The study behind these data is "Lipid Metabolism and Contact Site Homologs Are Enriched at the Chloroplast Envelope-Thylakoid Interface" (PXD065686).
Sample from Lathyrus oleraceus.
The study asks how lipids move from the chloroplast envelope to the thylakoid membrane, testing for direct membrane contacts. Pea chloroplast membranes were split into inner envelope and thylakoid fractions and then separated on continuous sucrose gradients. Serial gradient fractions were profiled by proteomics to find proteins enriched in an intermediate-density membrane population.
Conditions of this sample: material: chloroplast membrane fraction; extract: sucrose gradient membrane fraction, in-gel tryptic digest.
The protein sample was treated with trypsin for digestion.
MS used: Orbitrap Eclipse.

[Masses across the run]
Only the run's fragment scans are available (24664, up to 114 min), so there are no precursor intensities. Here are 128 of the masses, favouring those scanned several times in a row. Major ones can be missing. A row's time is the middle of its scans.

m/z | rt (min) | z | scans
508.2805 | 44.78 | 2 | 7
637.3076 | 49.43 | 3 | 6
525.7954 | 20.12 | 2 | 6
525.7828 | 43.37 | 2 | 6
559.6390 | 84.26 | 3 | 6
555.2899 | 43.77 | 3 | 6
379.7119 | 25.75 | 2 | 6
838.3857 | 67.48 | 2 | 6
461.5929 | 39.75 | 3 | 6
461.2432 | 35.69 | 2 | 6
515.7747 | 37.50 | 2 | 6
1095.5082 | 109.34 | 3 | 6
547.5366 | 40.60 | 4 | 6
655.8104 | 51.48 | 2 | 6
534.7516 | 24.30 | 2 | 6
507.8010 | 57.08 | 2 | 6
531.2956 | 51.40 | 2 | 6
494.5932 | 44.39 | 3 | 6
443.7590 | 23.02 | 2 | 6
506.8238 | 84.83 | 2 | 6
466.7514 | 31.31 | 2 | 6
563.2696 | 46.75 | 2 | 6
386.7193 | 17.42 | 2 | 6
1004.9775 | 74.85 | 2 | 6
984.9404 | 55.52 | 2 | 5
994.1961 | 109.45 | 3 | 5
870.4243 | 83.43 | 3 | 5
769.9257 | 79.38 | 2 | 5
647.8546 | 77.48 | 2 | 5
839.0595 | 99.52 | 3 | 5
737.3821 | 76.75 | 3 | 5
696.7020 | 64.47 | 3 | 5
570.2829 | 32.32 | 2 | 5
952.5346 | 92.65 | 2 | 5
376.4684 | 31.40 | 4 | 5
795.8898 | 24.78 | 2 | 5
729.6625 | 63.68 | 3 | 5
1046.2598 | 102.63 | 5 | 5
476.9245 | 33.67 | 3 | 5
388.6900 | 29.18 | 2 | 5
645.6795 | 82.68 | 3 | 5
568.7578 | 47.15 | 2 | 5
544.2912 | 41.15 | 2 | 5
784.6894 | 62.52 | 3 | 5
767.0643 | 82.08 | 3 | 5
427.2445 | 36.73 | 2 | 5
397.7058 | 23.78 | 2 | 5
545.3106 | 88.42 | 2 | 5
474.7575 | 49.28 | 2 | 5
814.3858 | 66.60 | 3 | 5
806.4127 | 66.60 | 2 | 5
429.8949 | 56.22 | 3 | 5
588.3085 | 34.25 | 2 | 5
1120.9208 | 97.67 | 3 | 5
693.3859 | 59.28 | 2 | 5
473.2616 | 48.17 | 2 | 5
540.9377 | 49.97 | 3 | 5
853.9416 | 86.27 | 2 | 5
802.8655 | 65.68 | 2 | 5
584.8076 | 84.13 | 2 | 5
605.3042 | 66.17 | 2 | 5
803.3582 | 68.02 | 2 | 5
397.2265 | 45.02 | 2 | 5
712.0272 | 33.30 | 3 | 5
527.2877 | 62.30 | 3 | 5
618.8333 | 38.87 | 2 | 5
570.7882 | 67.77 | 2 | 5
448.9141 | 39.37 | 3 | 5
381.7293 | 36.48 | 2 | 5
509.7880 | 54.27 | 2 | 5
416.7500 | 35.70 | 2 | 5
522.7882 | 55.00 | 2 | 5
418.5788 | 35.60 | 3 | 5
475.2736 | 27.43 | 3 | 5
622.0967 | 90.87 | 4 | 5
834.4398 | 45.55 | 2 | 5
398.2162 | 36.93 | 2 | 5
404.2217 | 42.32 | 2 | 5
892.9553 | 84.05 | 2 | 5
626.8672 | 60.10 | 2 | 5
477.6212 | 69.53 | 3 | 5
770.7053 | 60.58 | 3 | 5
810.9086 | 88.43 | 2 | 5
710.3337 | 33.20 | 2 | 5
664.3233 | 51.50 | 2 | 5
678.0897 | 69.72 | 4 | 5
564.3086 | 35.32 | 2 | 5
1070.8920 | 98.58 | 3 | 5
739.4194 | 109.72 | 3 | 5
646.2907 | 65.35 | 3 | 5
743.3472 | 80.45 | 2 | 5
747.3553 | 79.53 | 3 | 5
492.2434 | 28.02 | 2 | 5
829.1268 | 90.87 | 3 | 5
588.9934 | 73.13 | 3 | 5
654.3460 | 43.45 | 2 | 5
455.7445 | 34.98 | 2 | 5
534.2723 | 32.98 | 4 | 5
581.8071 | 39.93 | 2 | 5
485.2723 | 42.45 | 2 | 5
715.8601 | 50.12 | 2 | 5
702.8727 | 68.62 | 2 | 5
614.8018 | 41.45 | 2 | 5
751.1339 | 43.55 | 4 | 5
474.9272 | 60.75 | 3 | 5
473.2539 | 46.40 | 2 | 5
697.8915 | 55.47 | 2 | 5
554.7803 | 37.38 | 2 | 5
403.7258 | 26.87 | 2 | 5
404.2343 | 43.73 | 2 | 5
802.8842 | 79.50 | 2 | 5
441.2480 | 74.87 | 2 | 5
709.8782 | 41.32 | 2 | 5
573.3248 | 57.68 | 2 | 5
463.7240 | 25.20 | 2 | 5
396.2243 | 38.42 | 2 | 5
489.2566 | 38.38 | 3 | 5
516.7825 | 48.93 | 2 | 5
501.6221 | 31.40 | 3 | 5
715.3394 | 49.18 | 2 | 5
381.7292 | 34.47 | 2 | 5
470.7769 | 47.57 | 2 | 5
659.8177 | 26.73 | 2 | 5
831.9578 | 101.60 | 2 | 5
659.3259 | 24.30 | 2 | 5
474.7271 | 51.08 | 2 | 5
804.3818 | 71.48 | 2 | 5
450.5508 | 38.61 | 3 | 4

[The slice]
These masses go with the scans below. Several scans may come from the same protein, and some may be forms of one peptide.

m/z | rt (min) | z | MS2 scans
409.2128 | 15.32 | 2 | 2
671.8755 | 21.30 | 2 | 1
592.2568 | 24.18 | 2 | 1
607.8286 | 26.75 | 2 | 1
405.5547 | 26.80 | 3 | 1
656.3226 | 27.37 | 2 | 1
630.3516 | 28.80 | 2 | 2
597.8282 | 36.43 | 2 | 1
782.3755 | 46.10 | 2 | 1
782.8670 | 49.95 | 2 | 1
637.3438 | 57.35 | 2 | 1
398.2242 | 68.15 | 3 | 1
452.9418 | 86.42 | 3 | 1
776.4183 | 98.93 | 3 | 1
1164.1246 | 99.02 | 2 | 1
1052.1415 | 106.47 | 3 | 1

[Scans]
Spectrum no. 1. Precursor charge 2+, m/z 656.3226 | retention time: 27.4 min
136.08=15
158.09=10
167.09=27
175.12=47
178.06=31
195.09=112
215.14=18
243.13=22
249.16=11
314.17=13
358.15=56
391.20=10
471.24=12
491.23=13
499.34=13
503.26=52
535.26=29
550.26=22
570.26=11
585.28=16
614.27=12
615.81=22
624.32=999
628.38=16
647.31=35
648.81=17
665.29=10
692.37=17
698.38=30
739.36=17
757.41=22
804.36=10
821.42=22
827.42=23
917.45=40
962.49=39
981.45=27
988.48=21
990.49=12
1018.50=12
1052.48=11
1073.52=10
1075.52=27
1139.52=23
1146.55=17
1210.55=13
ID: LEALRDEYM[Oxidation]R [0.99]
Annotated peaks: {"136.08": "imm. Y", "158.09": "y1-NH3", "175.12": "y1", "215.14": "a2", "243.13": "b2", "314.17": "b3", "491.23": "y7-NH3++", "503.26": "y8-CH4SO++", "535.26": "y8++", "550.26": "y4-CH4SO", "614.27": "y4", "624.32": "prec-CH4SO++", "647.31": "prec-H2O++", "665.29": "y5-CH4SO", "698.38": "b6", "827.42": "b7", "962.49": "a8", "981.45": "y7-NH3", "990.49": "b8", "1052.48": "y8-NH3", "1073.52": "b9-CH4SO"}
Likely interfering peptide: GHYLNATAGTC[Carbamidomethyl]EEM[Oxidation]LKR/3 at m/z 656.31, with b2 195.09, b3 358.15, b4 471.24, b5 585.28, y5 692.37, y6 821.42, y9 1139.52, y10 1210.55

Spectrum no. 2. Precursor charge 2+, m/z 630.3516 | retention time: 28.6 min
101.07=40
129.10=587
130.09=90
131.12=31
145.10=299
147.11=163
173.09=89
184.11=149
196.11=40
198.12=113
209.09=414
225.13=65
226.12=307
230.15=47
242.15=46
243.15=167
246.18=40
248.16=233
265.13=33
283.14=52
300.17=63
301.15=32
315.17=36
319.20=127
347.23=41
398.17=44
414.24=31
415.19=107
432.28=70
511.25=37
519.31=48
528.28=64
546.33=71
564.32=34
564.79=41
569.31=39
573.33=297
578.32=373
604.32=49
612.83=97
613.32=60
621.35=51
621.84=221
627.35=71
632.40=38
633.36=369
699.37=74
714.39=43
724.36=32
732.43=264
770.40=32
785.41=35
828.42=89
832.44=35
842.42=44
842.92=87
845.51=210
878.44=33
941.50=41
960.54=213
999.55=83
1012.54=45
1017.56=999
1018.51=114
ID: NKGDLVSNLATK [0.99]
Annotated peaks: {"129.10": "y1-H2O", "130.09": "y1-NH3", "145.10": "internal AT-CO", "147.11": "y1", "173.09": "internal AT", "225.13": "b2-H2O", "226.12": "b2-NH3", "230.15": "y2-H2O", "243.15": "b2", "248.16": "y2", "283.14": "b3-NH3", "300.17": "b3", "301.15": "internal KGD", "315.17": "internal SNL", "319.20": "y3", "398.17": "b4-NH3", "414.24": "internal KGDL", "415.19": "b4", "432.28": "y4", "511.25": "b5-NH3", "528.28": "b5", "546.33": "y5", "564.32": "y11-H2O++", "573.33": "y11++", "621.35": "prec-H2O++", "621.84": "prec-NH3++", "627.35": "b6", "633.36": "y6", "732.43": "y7", "828.42": "b8", "845.51": "y8", "941.50": "b9", "960.54": "y9", "999.55": "y10-H2O", "1012.54": "b10", "1017.56": "y10"}

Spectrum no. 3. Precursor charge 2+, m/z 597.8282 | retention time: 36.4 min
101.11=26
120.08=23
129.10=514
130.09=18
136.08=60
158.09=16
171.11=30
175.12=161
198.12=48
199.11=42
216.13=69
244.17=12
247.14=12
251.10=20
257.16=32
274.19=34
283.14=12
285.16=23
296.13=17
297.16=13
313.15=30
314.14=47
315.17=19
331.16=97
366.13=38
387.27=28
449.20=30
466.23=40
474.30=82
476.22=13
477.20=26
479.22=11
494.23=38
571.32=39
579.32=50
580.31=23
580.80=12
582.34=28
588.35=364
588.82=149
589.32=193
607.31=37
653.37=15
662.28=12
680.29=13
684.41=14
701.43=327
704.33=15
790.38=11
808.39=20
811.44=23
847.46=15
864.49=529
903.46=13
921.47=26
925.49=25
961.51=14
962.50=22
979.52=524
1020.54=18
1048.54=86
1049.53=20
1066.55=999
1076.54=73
ID: KSDYINSIVR [0.99]
Annotated peaks: {"101.11": "a1", "136.08": "imm. Y", "158.09": "y1-NH3", "175.12": "y1", "198.12": "b2-H2O", "199.11": "b2-NH3", "216.13": "b2", "257.16": "y2-NH3", "274.19": "y2", "297.16": "internal INS-H2O", "313.15": "b3-H2O", "314.14": "b3-NH3", "315.17": "internal INS", "331.16": "b3", "366.13": "internal SDY", "387.27": "y3", "466.23": "a4", "474.30": "y4", "476.22": "b4-H2O", "477.20": "b4-NH3", "494.23": "b4", "571.32": "y5-NH3", "579.32": "a5", "588.35": "y5", "588.82": "prec-H2O++", "589.32": "prec-NH3++", "607.31": "b5", "684.41": "y6-NH3", "701.43": "y6", "704.33": "b6-NH3", "790.38": "b7-H2O", "808.39": "b7", "847.46": "y7-NH3", "864.49": "y7", "903.46": "b8-H2O", "921.47": "b8", "961.51": "y8-H2O", "962.50": "y8-NH3", "979.52": "y8", "1020.54": "b9", "1048.54": "y9-H2O", "1049.53": "y9-NH3", "1066.55": "y9"}
Likely interfering peptide: GVINGTAPNPVR/2 at m/z 597.83, with y5 582.34, y6 653.37, y8 811.44, y9 925.49

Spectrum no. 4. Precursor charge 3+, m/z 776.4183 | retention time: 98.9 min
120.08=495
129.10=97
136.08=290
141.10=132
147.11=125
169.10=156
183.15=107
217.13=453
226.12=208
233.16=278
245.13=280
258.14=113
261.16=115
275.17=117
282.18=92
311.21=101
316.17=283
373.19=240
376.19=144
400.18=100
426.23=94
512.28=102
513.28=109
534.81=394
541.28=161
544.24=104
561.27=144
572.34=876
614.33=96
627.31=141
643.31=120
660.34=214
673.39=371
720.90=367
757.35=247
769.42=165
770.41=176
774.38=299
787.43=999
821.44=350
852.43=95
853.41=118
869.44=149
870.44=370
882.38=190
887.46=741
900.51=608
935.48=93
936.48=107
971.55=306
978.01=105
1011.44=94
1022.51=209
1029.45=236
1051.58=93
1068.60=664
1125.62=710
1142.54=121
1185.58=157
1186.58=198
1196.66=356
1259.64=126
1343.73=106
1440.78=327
ID: FLDANVNIPFAGPAINTPSLQK [0.99]
Annotated peaks: {"120.08": "imm. F", "129.10": "y1-H2O", "141.10": "internal PA-CO", "147.11": "y1", "169.10": "internal PA", "217.13": "internal PF-CO", "226.12": "internal AGP", "233.16": "a2", "245.13": "internal PF", "258.14": "y2-NH3", "261.16": "b2", "275.17": "y2", "282.18": "internal PAI", "316.17": "internal PFA", "373.19": "internal PFAG", "376.19": "b3", "400.18": "internal DANV", "426.23": "internal INTP", "534.81": "y10++", "541.28": "internal PFAGPA", "544.24": "b5-NH3", "561.27": "b5", "572.34": "y5", "643.31": "b6-NH3", "660.34": "b6", "673.39": "y6", "720.90": "y14++", "757.35": "b7-NH3", "769.42": "y7-H2O", "770.41": "prec-H2O+++", "774.38": "b7", "787.43": "y7", "869.44": "b8-H2O", "870.44": "b8-NH3", "887.46": "b8", "900.51": "y8", "971.55": "y9", "1051.58": "y10-NH3", "1068.60": "y10", "1125.62": "y11", "1196.66": "y12", "1259.64": "b12", "1343.73": "y13", "1440.78": "y14"}

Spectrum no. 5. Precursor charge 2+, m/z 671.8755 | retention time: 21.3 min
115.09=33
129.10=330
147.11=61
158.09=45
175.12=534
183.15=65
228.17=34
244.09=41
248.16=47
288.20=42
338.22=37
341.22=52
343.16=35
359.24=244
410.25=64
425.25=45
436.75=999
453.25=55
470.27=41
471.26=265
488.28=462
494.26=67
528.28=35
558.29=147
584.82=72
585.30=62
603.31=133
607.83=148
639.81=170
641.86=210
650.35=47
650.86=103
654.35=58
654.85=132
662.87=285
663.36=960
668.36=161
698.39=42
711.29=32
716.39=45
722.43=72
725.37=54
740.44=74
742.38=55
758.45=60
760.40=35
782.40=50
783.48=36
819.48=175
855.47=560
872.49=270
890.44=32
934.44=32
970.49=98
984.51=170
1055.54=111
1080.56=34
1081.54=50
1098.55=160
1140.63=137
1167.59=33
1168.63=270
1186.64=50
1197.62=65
ID: KVQDIRDEALR [0.99]
Annotated peaks: {"158.09": "y1-NH3", "175.12": "y1", "228.17": "b2", "244.09": "internal QD", "288.20": "y2", "338.22": "b3-H2O", "343.16": "internal VQD", "359.24": "y3", "436.75": "y7++", "453.25": "b4-H2O", "470.27": "y4-H2O", "471.26": "b4", "488.28": "y4", "494.26": "y8++", "528.28": "b9++", "558.29": "y9++", "584.82": "b10++", "585.30": "y5-H2O", "603.31": "y5", "607.83": "y10++", "662.87": "prec-H2O++", "663.36": "prec-NH3++", "722.43": "b6-H2O", "740.44": "b6", "742.38": "y6-NH3", "855.47": "b7", "872.49": "y7", "970.49": "y8-NH3", "984.51": "b8", "1055.54": "b9", "1098.55": "y9-NH3", "1140.63": "a10", "1168.63": "b10", "1197.62": "y10-NH3"}

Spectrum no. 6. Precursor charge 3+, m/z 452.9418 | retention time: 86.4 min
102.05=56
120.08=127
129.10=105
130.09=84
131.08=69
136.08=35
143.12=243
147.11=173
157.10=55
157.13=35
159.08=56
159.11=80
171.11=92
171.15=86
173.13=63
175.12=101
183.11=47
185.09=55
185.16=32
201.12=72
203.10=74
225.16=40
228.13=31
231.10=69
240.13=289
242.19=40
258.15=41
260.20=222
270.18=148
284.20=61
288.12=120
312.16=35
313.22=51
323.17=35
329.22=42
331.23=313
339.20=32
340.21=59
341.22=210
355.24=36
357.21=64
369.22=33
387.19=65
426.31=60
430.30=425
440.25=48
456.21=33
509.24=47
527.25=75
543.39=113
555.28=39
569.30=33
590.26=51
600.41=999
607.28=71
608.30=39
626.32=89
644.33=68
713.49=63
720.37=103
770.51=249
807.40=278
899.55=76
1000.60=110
ID: ASVVTEGLGLVALK [0.99]
Annotated peaks: {"102.05": "imm. E", "129.10": "y1-H2O", "130.09": "y1-NH3", "131.08": "a2", "143.12": "internal GL-CO", "147.11": "y1", "159.08": "b2", "171.11": "internal GL", "173.13": "internal VT-CO", "183.11": "internal VT-H2O", "201.12": "internal VT", "203.10": "internal TE-CO", "228.13": "internal GLG", "231.10": "internal TE", "240.13": "b3-H2O", "242.19": "y2-H2O", "258.15": "b3", "260.20": "y2", "270.18": "internal GLV", "284.20": "internal LGL", "288.12": "internal TEG", "313.22": "y3-H2O", "329.22": "a4", "331.23": "y3", "339.20": "b4-H2O", "341.22": "internal GLGL", "357.21": "b4", "387.19": "internal VTEG", "430.30": "y4", "440.25": "b5-H2O", "543.39": "y5", "569.30": "b6-H2O", "600.41": "y6", "626.32": "b7-H2O", "644.33": "b7", "713.49": "y7", "770.51": "y8", "899.55": "y9", "1000.60": "y10"}

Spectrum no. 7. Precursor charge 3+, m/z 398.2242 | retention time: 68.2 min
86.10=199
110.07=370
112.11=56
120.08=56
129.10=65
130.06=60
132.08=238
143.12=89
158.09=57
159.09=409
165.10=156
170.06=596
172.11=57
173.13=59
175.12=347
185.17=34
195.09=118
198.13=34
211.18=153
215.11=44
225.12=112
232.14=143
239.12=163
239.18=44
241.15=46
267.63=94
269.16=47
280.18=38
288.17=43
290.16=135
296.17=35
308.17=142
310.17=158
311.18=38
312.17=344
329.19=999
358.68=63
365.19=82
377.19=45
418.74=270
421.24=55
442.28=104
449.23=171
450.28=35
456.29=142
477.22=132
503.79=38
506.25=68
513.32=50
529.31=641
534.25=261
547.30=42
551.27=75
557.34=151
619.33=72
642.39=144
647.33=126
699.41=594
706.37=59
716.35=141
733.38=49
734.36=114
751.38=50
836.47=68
ID: WGIHGISLPGR [0.99]
Annotated peaks: {"86.10": "imm. L/I", "110.07": "imm. H", "158.09": "y1-NH3", "159.09": "imm. W", "165.10": "y3++", "175.12": "y1", "195.09": "internal HG", "215.11": "y2-NH3", "232.14": "y2", "308.17": "internal GIH", "311.18": "y3-H2O", "312.17": "y3-NH3", "329.19": "y3", "365.19": "internal GIHG", "418.74": "y8++", "442.28": "y4", "503.79": "y10++", "529.31": "y5", "551.27": "b5", "642.39": "y6", "699.41": "y7", "733.38": "b7-H2O", "751.38": "b7", "836.47": "y8"}

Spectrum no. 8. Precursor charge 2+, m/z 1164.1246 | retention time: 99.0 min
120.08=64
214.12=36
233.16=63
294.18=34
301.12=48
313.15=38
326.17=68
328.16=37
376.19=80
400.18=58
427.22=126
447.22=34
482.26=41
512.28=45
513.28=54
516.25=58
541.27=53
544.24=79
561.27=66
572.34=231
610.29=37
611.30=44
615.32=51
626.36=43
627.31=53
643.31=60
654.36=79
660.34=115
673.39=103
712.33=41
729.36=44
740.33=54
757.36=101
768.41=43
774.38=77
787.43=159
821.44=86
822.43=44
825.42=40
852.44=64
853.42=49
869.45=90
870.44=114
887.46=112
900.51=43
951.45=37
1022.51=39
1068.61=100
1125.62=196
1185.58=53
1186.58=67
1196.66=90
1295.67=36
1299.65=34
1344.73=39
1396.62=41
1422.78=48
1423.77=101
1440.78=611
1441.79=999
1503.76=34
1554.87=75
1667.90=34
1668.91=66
Same neutral mass as scan 4, at another charge and at about the same time. The peaks in common include that scan's y5, y6, y7, y8, y10, y11, y12 and y14.
ID: FLDANVNIPFAGPAINTPSLQK [0.99]
Annotated peaks: {"120.08": "imm. F", "214.12": "internal NV", "233.16": "a2", "301.12": "internal DAN", "313.15": "internal NTP", "328.16": "internal NVN", "376.19": "b3", "400.18": "internal DANV", "447.22": "b4", "541.27": "internal PFAGPA", "544.24": "b5-NH3", "561.27": "b5", "572.34": "y5", "643.31": "b6-NH3", "660.34": "b6", "673.39": "y6", "757.36": "b7-NH3", "774.38": "b7", "787.43": "y7", "869.45": "b8-H2O", "870.44": "b8-NH3", "887.46": "b8", "900.51": "y8", "1068.61": "y10", "1125.62": "y11", "1196.66": "y12", "1422.78": "y14-H2O", "1423.77": "y14-NH3", "1440.78": "y14", "1441.79": "y14 13C", "1667.90": "y16", "1668.91": "y16 13C"}

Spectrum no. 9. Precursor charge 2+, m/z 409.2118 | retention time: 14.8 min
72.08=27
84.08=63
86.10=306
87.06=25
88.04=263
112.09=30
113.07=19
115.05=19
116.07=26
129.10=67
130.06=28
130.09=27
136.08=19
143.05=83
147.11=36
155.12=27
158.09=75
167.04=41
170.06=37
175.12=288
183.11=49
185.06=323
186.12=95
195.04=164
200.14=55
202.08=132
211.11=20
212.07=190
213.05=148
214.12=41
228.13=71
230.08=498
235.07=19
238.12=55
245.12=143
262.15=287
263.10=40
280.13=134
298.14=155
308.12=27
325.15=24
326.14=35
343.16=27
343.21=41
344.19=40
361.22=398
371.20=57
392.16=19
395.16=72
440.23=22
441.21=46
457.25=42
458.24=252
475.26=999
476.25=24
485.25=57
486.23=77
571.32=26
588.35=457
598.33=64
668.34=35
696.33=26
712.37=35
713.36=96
ID: DNINVSR [0.99]
Annotated peaks: {"72.08": "imm. V", "86.10": "imm. L/I", "87.06": "imm. N", "88.04": "a1", "112.09": "imm. R-NH3", "158.09": "y1-NH3", "175.12": "y1", "186.12": "internal NV-CO", "200.14": "internal NI-CO", "202.08": "a2", "212.07": "b2-H2O", "213.05": "b2-NH3", "214.12": "internal NV", "228.13": "internal NI", "230.08": "b2", "245.12": "y2-NH3", "262.15": "y2", "325.15": "b3-H2O", "326.14": "b3-NH3", "343.16": "b3", "343.21": "y3-H2O", "344.19": "y3-NH3", "361.22": "y3", "457.25": "y4-H2O", "458.24": "y4-NH3", "475.26": "y4", "571.32": "y5-NH3", "588.35": "y5"}

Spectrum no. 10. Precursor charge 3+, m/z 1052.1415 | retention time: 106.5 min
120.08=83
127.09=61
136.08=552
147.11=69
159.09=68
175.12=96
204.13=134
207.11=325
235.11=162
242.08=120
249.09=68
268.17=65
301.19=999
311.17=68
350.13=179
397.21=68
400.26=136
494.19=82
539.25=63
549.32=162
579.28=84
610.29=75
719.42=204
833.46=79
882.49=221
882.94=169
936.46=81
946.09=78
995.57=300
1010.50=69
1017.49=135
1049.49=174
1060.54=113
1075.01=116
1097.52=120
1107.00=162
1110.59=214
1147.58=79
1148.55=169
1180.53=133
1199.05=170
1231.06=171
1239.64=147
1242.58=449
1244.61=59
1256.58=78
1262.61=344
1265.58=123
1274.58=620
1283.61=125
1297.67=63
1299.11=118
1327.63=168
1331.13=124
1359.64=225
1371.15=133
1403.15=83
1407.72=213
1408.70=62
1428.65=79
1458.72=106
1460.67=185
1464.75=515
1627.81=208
ID: YADSGLSTFDM[Oxidation]ADHYGPAEDLYGIFINR [0.99]
Annotated peaks: {"120.08": "imm. F", "136.08": "imm. Y", "175.12": "y1", "207.11": "a2", "235.11": "b2", "350.13": "b3", "494.19": "b5", "549.32": "y4", "719.42": "y6", "882.49": "y7", "882.94": "y15++", "995.57": "y8", "1017.49": "y18-CH4SO++", "1049.49": "y18++", "1075.01": "y19-CH4SO++", "1107.00": "y19++", "1110.59": "y9", "1180.53": "y20++", "1231.06": "y21++", "1239.64": "y10", "1242.58": "y22-CH4SO++", "1265.58": "y22-H2O++", "1274.58": "y22++", "1299.11": "y23-CH4SO++", "1327.63": "y24-CH4SO++", "1331.13": "y23++", "1359.64": "y24++", "1371.15": "y25-CH4SO++", "1403.15": "y25++", "1407.72": "y12", "1428.65": "y26-CH4SO++", "1460.67": "y26++", "1464.75": "y13", "1627.81": "y14"}

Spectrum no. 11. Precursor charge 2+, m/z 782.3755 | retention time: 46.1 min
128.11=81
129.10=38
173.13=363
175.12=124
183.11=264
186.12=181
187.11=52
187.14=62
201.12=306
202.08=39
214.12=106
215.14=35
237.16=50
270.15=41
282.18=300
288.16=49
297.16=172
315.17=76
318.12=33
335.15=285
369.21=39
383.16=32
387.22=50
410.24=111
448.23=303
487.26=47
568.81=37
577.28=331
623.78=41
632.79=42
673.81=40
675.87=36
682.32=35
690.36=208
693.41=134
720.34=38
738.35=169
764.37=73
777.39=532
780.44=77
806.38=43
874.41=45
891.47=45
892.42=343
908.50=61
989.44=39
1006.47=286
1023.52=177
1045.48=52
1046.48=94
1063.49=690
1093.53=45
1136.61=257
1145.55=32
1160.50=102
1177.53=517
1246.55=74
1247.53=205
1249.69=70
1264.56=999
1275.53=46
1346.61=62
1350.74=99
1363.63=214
ID: VTVSNGNDSLEIC[Carbamidomethyl]R [0.99]
Annotated peaks: {"173.13": "a2", "175.12": "y1", "183.11": "b2-H2O", "187.11": "internal VS", "201.12": "b2", "202.08": "internal SN", "270.15": "internal TVS-H2O", "282.18": "b3-H2O", "288.16": "internal TVS", "318.12": "y2-NH3", "335.15": "y2", "369.21": "b4-H2O", "387.22": "b4", "448.23": "y3", "577.28": "y4", "623.78": "y11-H2O++", "632.79": "y11++", "673.81": "y12-NH3++", "682.32": "y12++", "690.36": "y5", "777.39": "y6", "874.41": "y7-H2O", "892.42": "y7", "989.44": "y8-NH3", "1006.47": "y8", "1045.48": "y9-H2O", "1063.49": "y9", "1160.50": "y10-NH3", "1177.53": "y10", "1246.55": "y11-H2O", "1247.53": "y11-NH3", "1264.56": "y11", "1346.61": "y12-NH3", "1363.63": "y12"}
Likely interfering peptide: NVTILDQSPHQLAK/2 at m/z 782.43, with b2 214.12, b3 315.17, y6 693.41, y7 780.44, y8 908.50, y9 1023.52, y10 1136.61, y11 1249.69, y12 1350.74

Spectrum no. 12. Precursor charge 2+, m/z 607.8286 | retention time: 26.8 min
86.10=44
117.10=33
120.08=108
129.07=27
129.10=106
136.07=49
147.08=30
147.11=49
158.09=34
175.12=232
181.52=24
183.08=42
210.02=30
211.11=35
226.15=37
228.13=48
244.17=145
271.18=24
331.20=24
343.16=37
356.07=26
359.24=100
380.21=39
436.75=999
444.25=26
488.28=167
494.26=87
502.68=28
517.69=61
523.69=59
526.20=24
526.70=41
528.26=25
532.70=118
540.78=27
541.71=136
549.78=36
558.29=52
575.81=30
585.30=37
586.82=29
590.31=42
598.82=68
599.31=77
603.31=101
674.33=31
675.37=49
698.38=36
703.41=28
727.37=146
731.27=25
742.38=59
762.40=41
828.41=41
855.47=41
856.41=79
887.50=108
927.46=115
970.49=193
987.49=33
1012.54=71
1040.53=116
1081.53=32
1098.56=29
Compared with scan 5, this peptide measures about 128.09 Da lighter. Shared peaks include scan 5's y1, y3, y4, y5, y7++, y8++ and y9++. Moved by the same mass: scan 5's b4 to 343.16 (b3 here), b7 to 727.37 (b6 here), b8 to 856.41 (b7 here), b9 to 927.46 (b8 here), b10 to 1040.53 (b9 here).
ID: VQDIRDEALR [0.99]
Annotated peaks: {"86.10": "imm. L/I", "158.09": "y1-NH3", "175.12": "y1", "211.11": "b2-NH3", "228.13": "b2", "271.18": "y2-NH3", "343.16": "b3", "359.24": "y3", "380.21": "y6++", "436.75": "y7++", "488.28": "y4", "494.26": "y8++", "549.78": "y9-NH3++", "558.29": "y9++", "585.30": "y5-H2O", "598.82": "prec-H2O++", "599.31": "prec-NH3++", "603.31": "y5", "727.37": "b6", "742.38": "y6-NH3", "855.47": "y7-NH3", "856.41": "b7", "927.46": "b8", "970.49": "y8-NH3", "1012.54": "a9", "1040.53": "b9", "1098.56": "y9-NH3"}

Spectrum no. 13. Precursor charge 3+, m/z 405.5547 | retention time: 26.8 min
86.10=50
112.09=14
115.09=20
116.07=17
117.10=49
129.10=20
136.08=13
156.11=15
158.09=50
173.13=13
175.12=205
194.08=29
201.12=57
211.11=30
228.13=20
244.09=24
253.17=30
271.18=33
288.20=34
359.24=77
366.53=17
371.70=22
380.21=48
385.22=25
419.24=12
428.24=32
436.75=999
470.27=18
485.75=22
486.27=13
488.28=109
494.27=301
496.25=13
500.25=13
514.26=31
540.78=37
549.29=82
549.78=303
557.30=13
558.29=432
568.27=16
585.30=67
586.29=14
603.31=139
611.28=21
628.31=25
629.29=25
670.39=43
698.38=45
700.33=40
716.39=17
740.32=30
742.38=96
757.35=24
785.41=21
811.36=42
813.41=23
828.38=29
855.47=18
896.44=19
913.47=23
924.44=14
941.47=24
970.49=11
The same neutral mass as scan 12, in a different charge state and at about the same time. Shared peaks include scan 12's y1, y3, y4, y5, y6++, y7++, y8++ and y9++.
ID: VQDIRDEALR [0.99]
Annotated peaks: {"86.10": "imm. L/I", "112.09": "imm. R-NH3", "158.09": "y1-NH3", "175.12": "y1", "211.11": "b2-NH3", "228.13": "b2", "244.09": "internal QD", "271.18": "y2-NH3", "288.20": "y2", "359.24": "y3", "371.70": "y6-NH3++", "380.21": "y6++", "385.22": "internal DIR", "428.24": "y7-NH3++", "436.75": "y7++", "470.27": "y4-H2O", "485.75": "y8-NH3++", "488.28": "y4", "494.27": "y8++", "500.25": "internal DIRD", "514.26": "internal IRDE", "549.29": "y9-H2O++", "549.78": "y9-NH3++", "558.29": "y9++", "585.30": "y5-H2O", "586.29": "y5-NH3", "603.31": "y5", "742.38": "y6-NH3", "855.47": "y7-NH3", "970.49": "y8-NH3"}

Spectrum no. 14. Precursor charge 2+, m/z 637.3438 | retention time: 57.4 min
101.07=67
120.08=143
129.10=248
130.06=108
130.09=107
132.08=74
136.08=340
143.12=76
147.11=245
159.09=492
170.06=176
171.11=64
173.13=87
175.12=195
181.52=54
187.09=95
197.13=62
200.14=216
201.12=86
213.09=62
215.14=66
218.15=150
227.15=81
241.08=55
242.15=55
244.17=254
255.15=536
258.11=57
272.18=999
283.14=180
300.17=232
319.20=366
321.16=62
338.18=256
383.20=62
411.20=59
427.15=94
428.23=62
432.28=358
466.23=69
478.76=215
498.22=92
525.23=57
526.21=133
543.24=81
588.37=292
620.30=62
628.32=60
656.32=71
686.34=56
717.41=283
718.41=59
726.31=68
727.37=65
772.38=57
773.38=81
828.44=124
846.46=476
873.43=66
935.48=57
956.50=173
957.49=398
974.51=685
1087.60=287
ID: WLQEEGVITAK [0.99]
Annotated peaks: {"101.07": "imm. Q", "129.10": "y1-H2O", "130.09": "y1-NH3", "147.11": "y1", "159.09": "imm. W", "197.13": "internal IT-H2O", "201.12": "y2-NH3", "215.14": "internal IT", "218.15": "y2", "242.15": "internal LQ", "258.11": "internal QE", "272.18": "a2", "300.17": "b2", "319.20": "y3", "411.20": "b3-NH3", "428.23": "b3", "432.28": "y4", "478.76": "y9-H2O++", "588.37": "y6", "717.41": "y7", "726.31": "b6-NH3", "846.46": "y8", "956.50": "y9-H2O", "957.49": "y9-NH3", "974.51": "y9", "1087.60": "y10"}

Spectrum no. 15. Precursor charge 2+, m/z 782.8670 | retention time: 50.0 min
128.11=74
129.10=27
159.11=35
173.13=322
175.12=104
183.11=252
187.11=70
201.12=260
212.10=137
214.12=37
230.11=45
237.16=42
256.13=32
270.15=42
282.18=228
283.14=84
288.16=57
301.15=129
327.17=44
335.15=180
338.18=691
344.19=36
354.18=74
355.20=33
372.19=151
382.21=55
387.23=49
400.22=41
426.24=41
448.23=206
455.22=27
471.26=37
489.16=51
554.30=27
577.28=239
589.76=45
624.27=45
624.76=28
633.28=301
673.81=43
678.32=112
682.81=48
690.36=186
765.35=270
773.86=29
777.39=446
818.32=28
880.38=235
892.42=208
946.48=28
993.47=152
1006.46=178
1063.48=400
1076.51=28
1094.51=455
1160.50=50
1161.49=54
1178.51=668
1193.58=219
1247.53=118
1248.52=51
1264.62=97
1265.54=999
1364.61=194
Compared with scan 11, the neutral mass is about 0.98 Da heavier. The peaks in common include scan 11's y2, y3, y4, y5, y6, y7, y8 and y9. Moved by the same mass, divided by the ion's charge: scan 11's y10 to 1178.51, y11 to 1265.54, y11++ to 633.28, y12 to 1364.61, y12++ to 682.81.
ID: VTVSN[Deamidated]GNDSLEIC[Carbamidomethyl]R [0.99]
Annotated peaks: {"159.11": "internal VS-CO", "173.13": "a2", "175.12": "y1", "183.11": "b2-H2O", "187.11": "internal VS", "201.12": "b2", "270.15": "internal TVS-H2O", "282.18": "b3-H2O", "288.16": "internal TVS", "335.15": "y2", "387.23": "b4", "448.23": "y3", "577.28": "y4", "589.76": "y10++", "624.27": "y11-H2O++", "624.76": "y11-NH3++", "633.28": "y11++", "673.81": "y12-H2O++", "682.81": "y12++", "690.36": "y5", "773.86": "prec-H2O++", "777.39": "y6", "892.42": "y7", "1006.46": "y8", "1063.48": "y9", "1160.50": "y10-H2O", "1161.49": "y10-NH3", "1178.51": "y10", "1247.53": "y11-H2O", "1248.52": "y11-NH3", "1265.54": "y11", "1364.61": "y12"}

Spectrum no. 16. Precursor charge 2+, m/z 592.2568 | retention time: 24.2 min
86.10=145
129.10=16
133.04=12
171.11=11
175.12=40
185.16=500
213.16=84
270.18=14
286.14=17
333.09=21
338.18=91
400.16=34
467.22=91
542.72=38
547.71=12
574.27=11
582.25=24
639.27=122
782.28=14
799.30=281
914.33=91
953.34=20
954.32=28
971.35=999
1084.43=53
ID: VIGDC[Carbamidomethyl]GDEYR [0.99]
Annotated peaks: {"86.10": "imm. L/I", "133.04": "imm. C(cam)", "171.11": "internal IG", "175.12": "y1", "185.16": "a2", "213.16": "b2", "270.18": "b3", "286.14": "internal IGD", "333.09": "internal GDC[Carbamidomethyl]", "338.18": "y2", "400.16": "y6++", "467.22": "y3", "542.72": "y9++", "582.25": "y4", "639.27": "y5", "782.28": "y6-NH3", "799.30": "y6", "914.33": "y7", "953.34": "y8-H2O", "954.32": "y8-NH3", "971.35": "y8", "1084.43": "y9"}

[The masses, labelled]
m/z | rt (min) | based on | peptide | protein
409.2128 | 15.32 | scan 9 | DNINVSR | NADP-dependent oxidoreductase domain-containing protein (A0A9D4X0A7)
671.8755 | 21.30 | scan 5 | KVQDIRDEALR | Inactive ATP-dependent zinc metalloprotease FTSHI 4 (A0A9D4WMH4)
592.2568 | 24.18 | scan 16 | VIGDC[Carbamidomethyl]GDEYR | NADP-dependent oxidoreductase domain-containing protein (A0A9D4X0A7)
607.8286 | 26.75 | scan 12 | VQDIRDEALR | Inactive ATP-dependent zinc metalloprotease FTSHI 4 (A0A9D4WMH4)
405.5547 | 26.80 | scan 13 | VQDIRDEALR | Inactive ATP-dependent zinc metalloprotease FTSHI 4 (A0A9D4WMH4)
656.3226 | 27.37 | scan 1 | LEALRDEYM[Oxidation]R | Inactive ATP-dependent zinc metalloprotease FTSHI 4 (A0A9D4WMH4)
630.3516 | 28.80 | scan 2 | NKGDLVSNLATK | Inactive ATP-dependent zinc metalloprotease FTSHI 4 (A0A9D4WMH4)
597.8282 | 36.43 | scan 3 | KSDYINSIVR | Inactive ATP-dependent zinc metalloprotease FTSHI 4 (A0A9D4WMH4)
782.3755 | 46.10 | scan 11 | VTVSNGNDSLEIC[Carbamidomethyl]R | NADP-dependent oxidoreductase domain-containing protein (A0A9D4X0A7)
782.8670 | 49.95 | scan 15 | VTVSN[Deamidated]GNDSLEIC[Carbamidomethyl]R | NADP-dependent oxidoreductase domain-containing protein (A0A9D4X0A7)
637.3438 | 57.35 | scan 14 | WLQEEGVITAK | RBCMT
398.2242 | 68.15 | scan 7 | WGIHGISLPGR | Inactive ATP-dependent zinc metalloprotease FTSHI 4 (A0A9D4WMH4)
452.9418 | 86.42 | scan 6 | ASVVTEGLGLVALK | RBCMT
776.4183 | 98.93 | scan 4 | FLDANVNIPFAGPAINTPSLQK | NADP-dependent oxidoreductase domain-containing protein (A0A9D4X0A7)
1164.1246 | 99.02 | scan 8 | FLDANVNIPFAGPAINTPSLQK | NADP-dependent oxidoreductase domain-containing protein (A0A9D4X0A7)
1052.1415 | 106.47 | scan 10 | YADSGLSTFDM[Oxidation]ADHYGPAEDLYGIFINR | NADP-dependent oxidoreductase domain-containing protein (A0A9D4X0A7)

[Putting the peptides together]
- Scans 1, 2, 3, 5, 7, 12 and 13: 6 peptides of Inactive ATP-dependent zinc metalloprotease FTSHI 4 (KIW84_051984, A0A9D4WMH4). These scans cover residues 619-628, 679-700, 765-775 and 814-824 of its 842 residues.
- Scans 4, 8, 9, 10, 11, 15 and 16: 5 peptides of NADP-dependent oxidoreductase domain-containing protein (KIW84_057180, A0A9D4X0A7). These scans cover residues 53-66, 93-120, 153-159, 265-286 and 379-388 of its 390 residues.
- Scans 6 and 14: 2 peptides of Ribulose-1,5 bisphosphate carboxylase/oxygenase large subunit N-methyltransferase, chloroplastic (RBCMT, Q43088). These scans cover residues 60-70 and 75-88 of its 489 residues.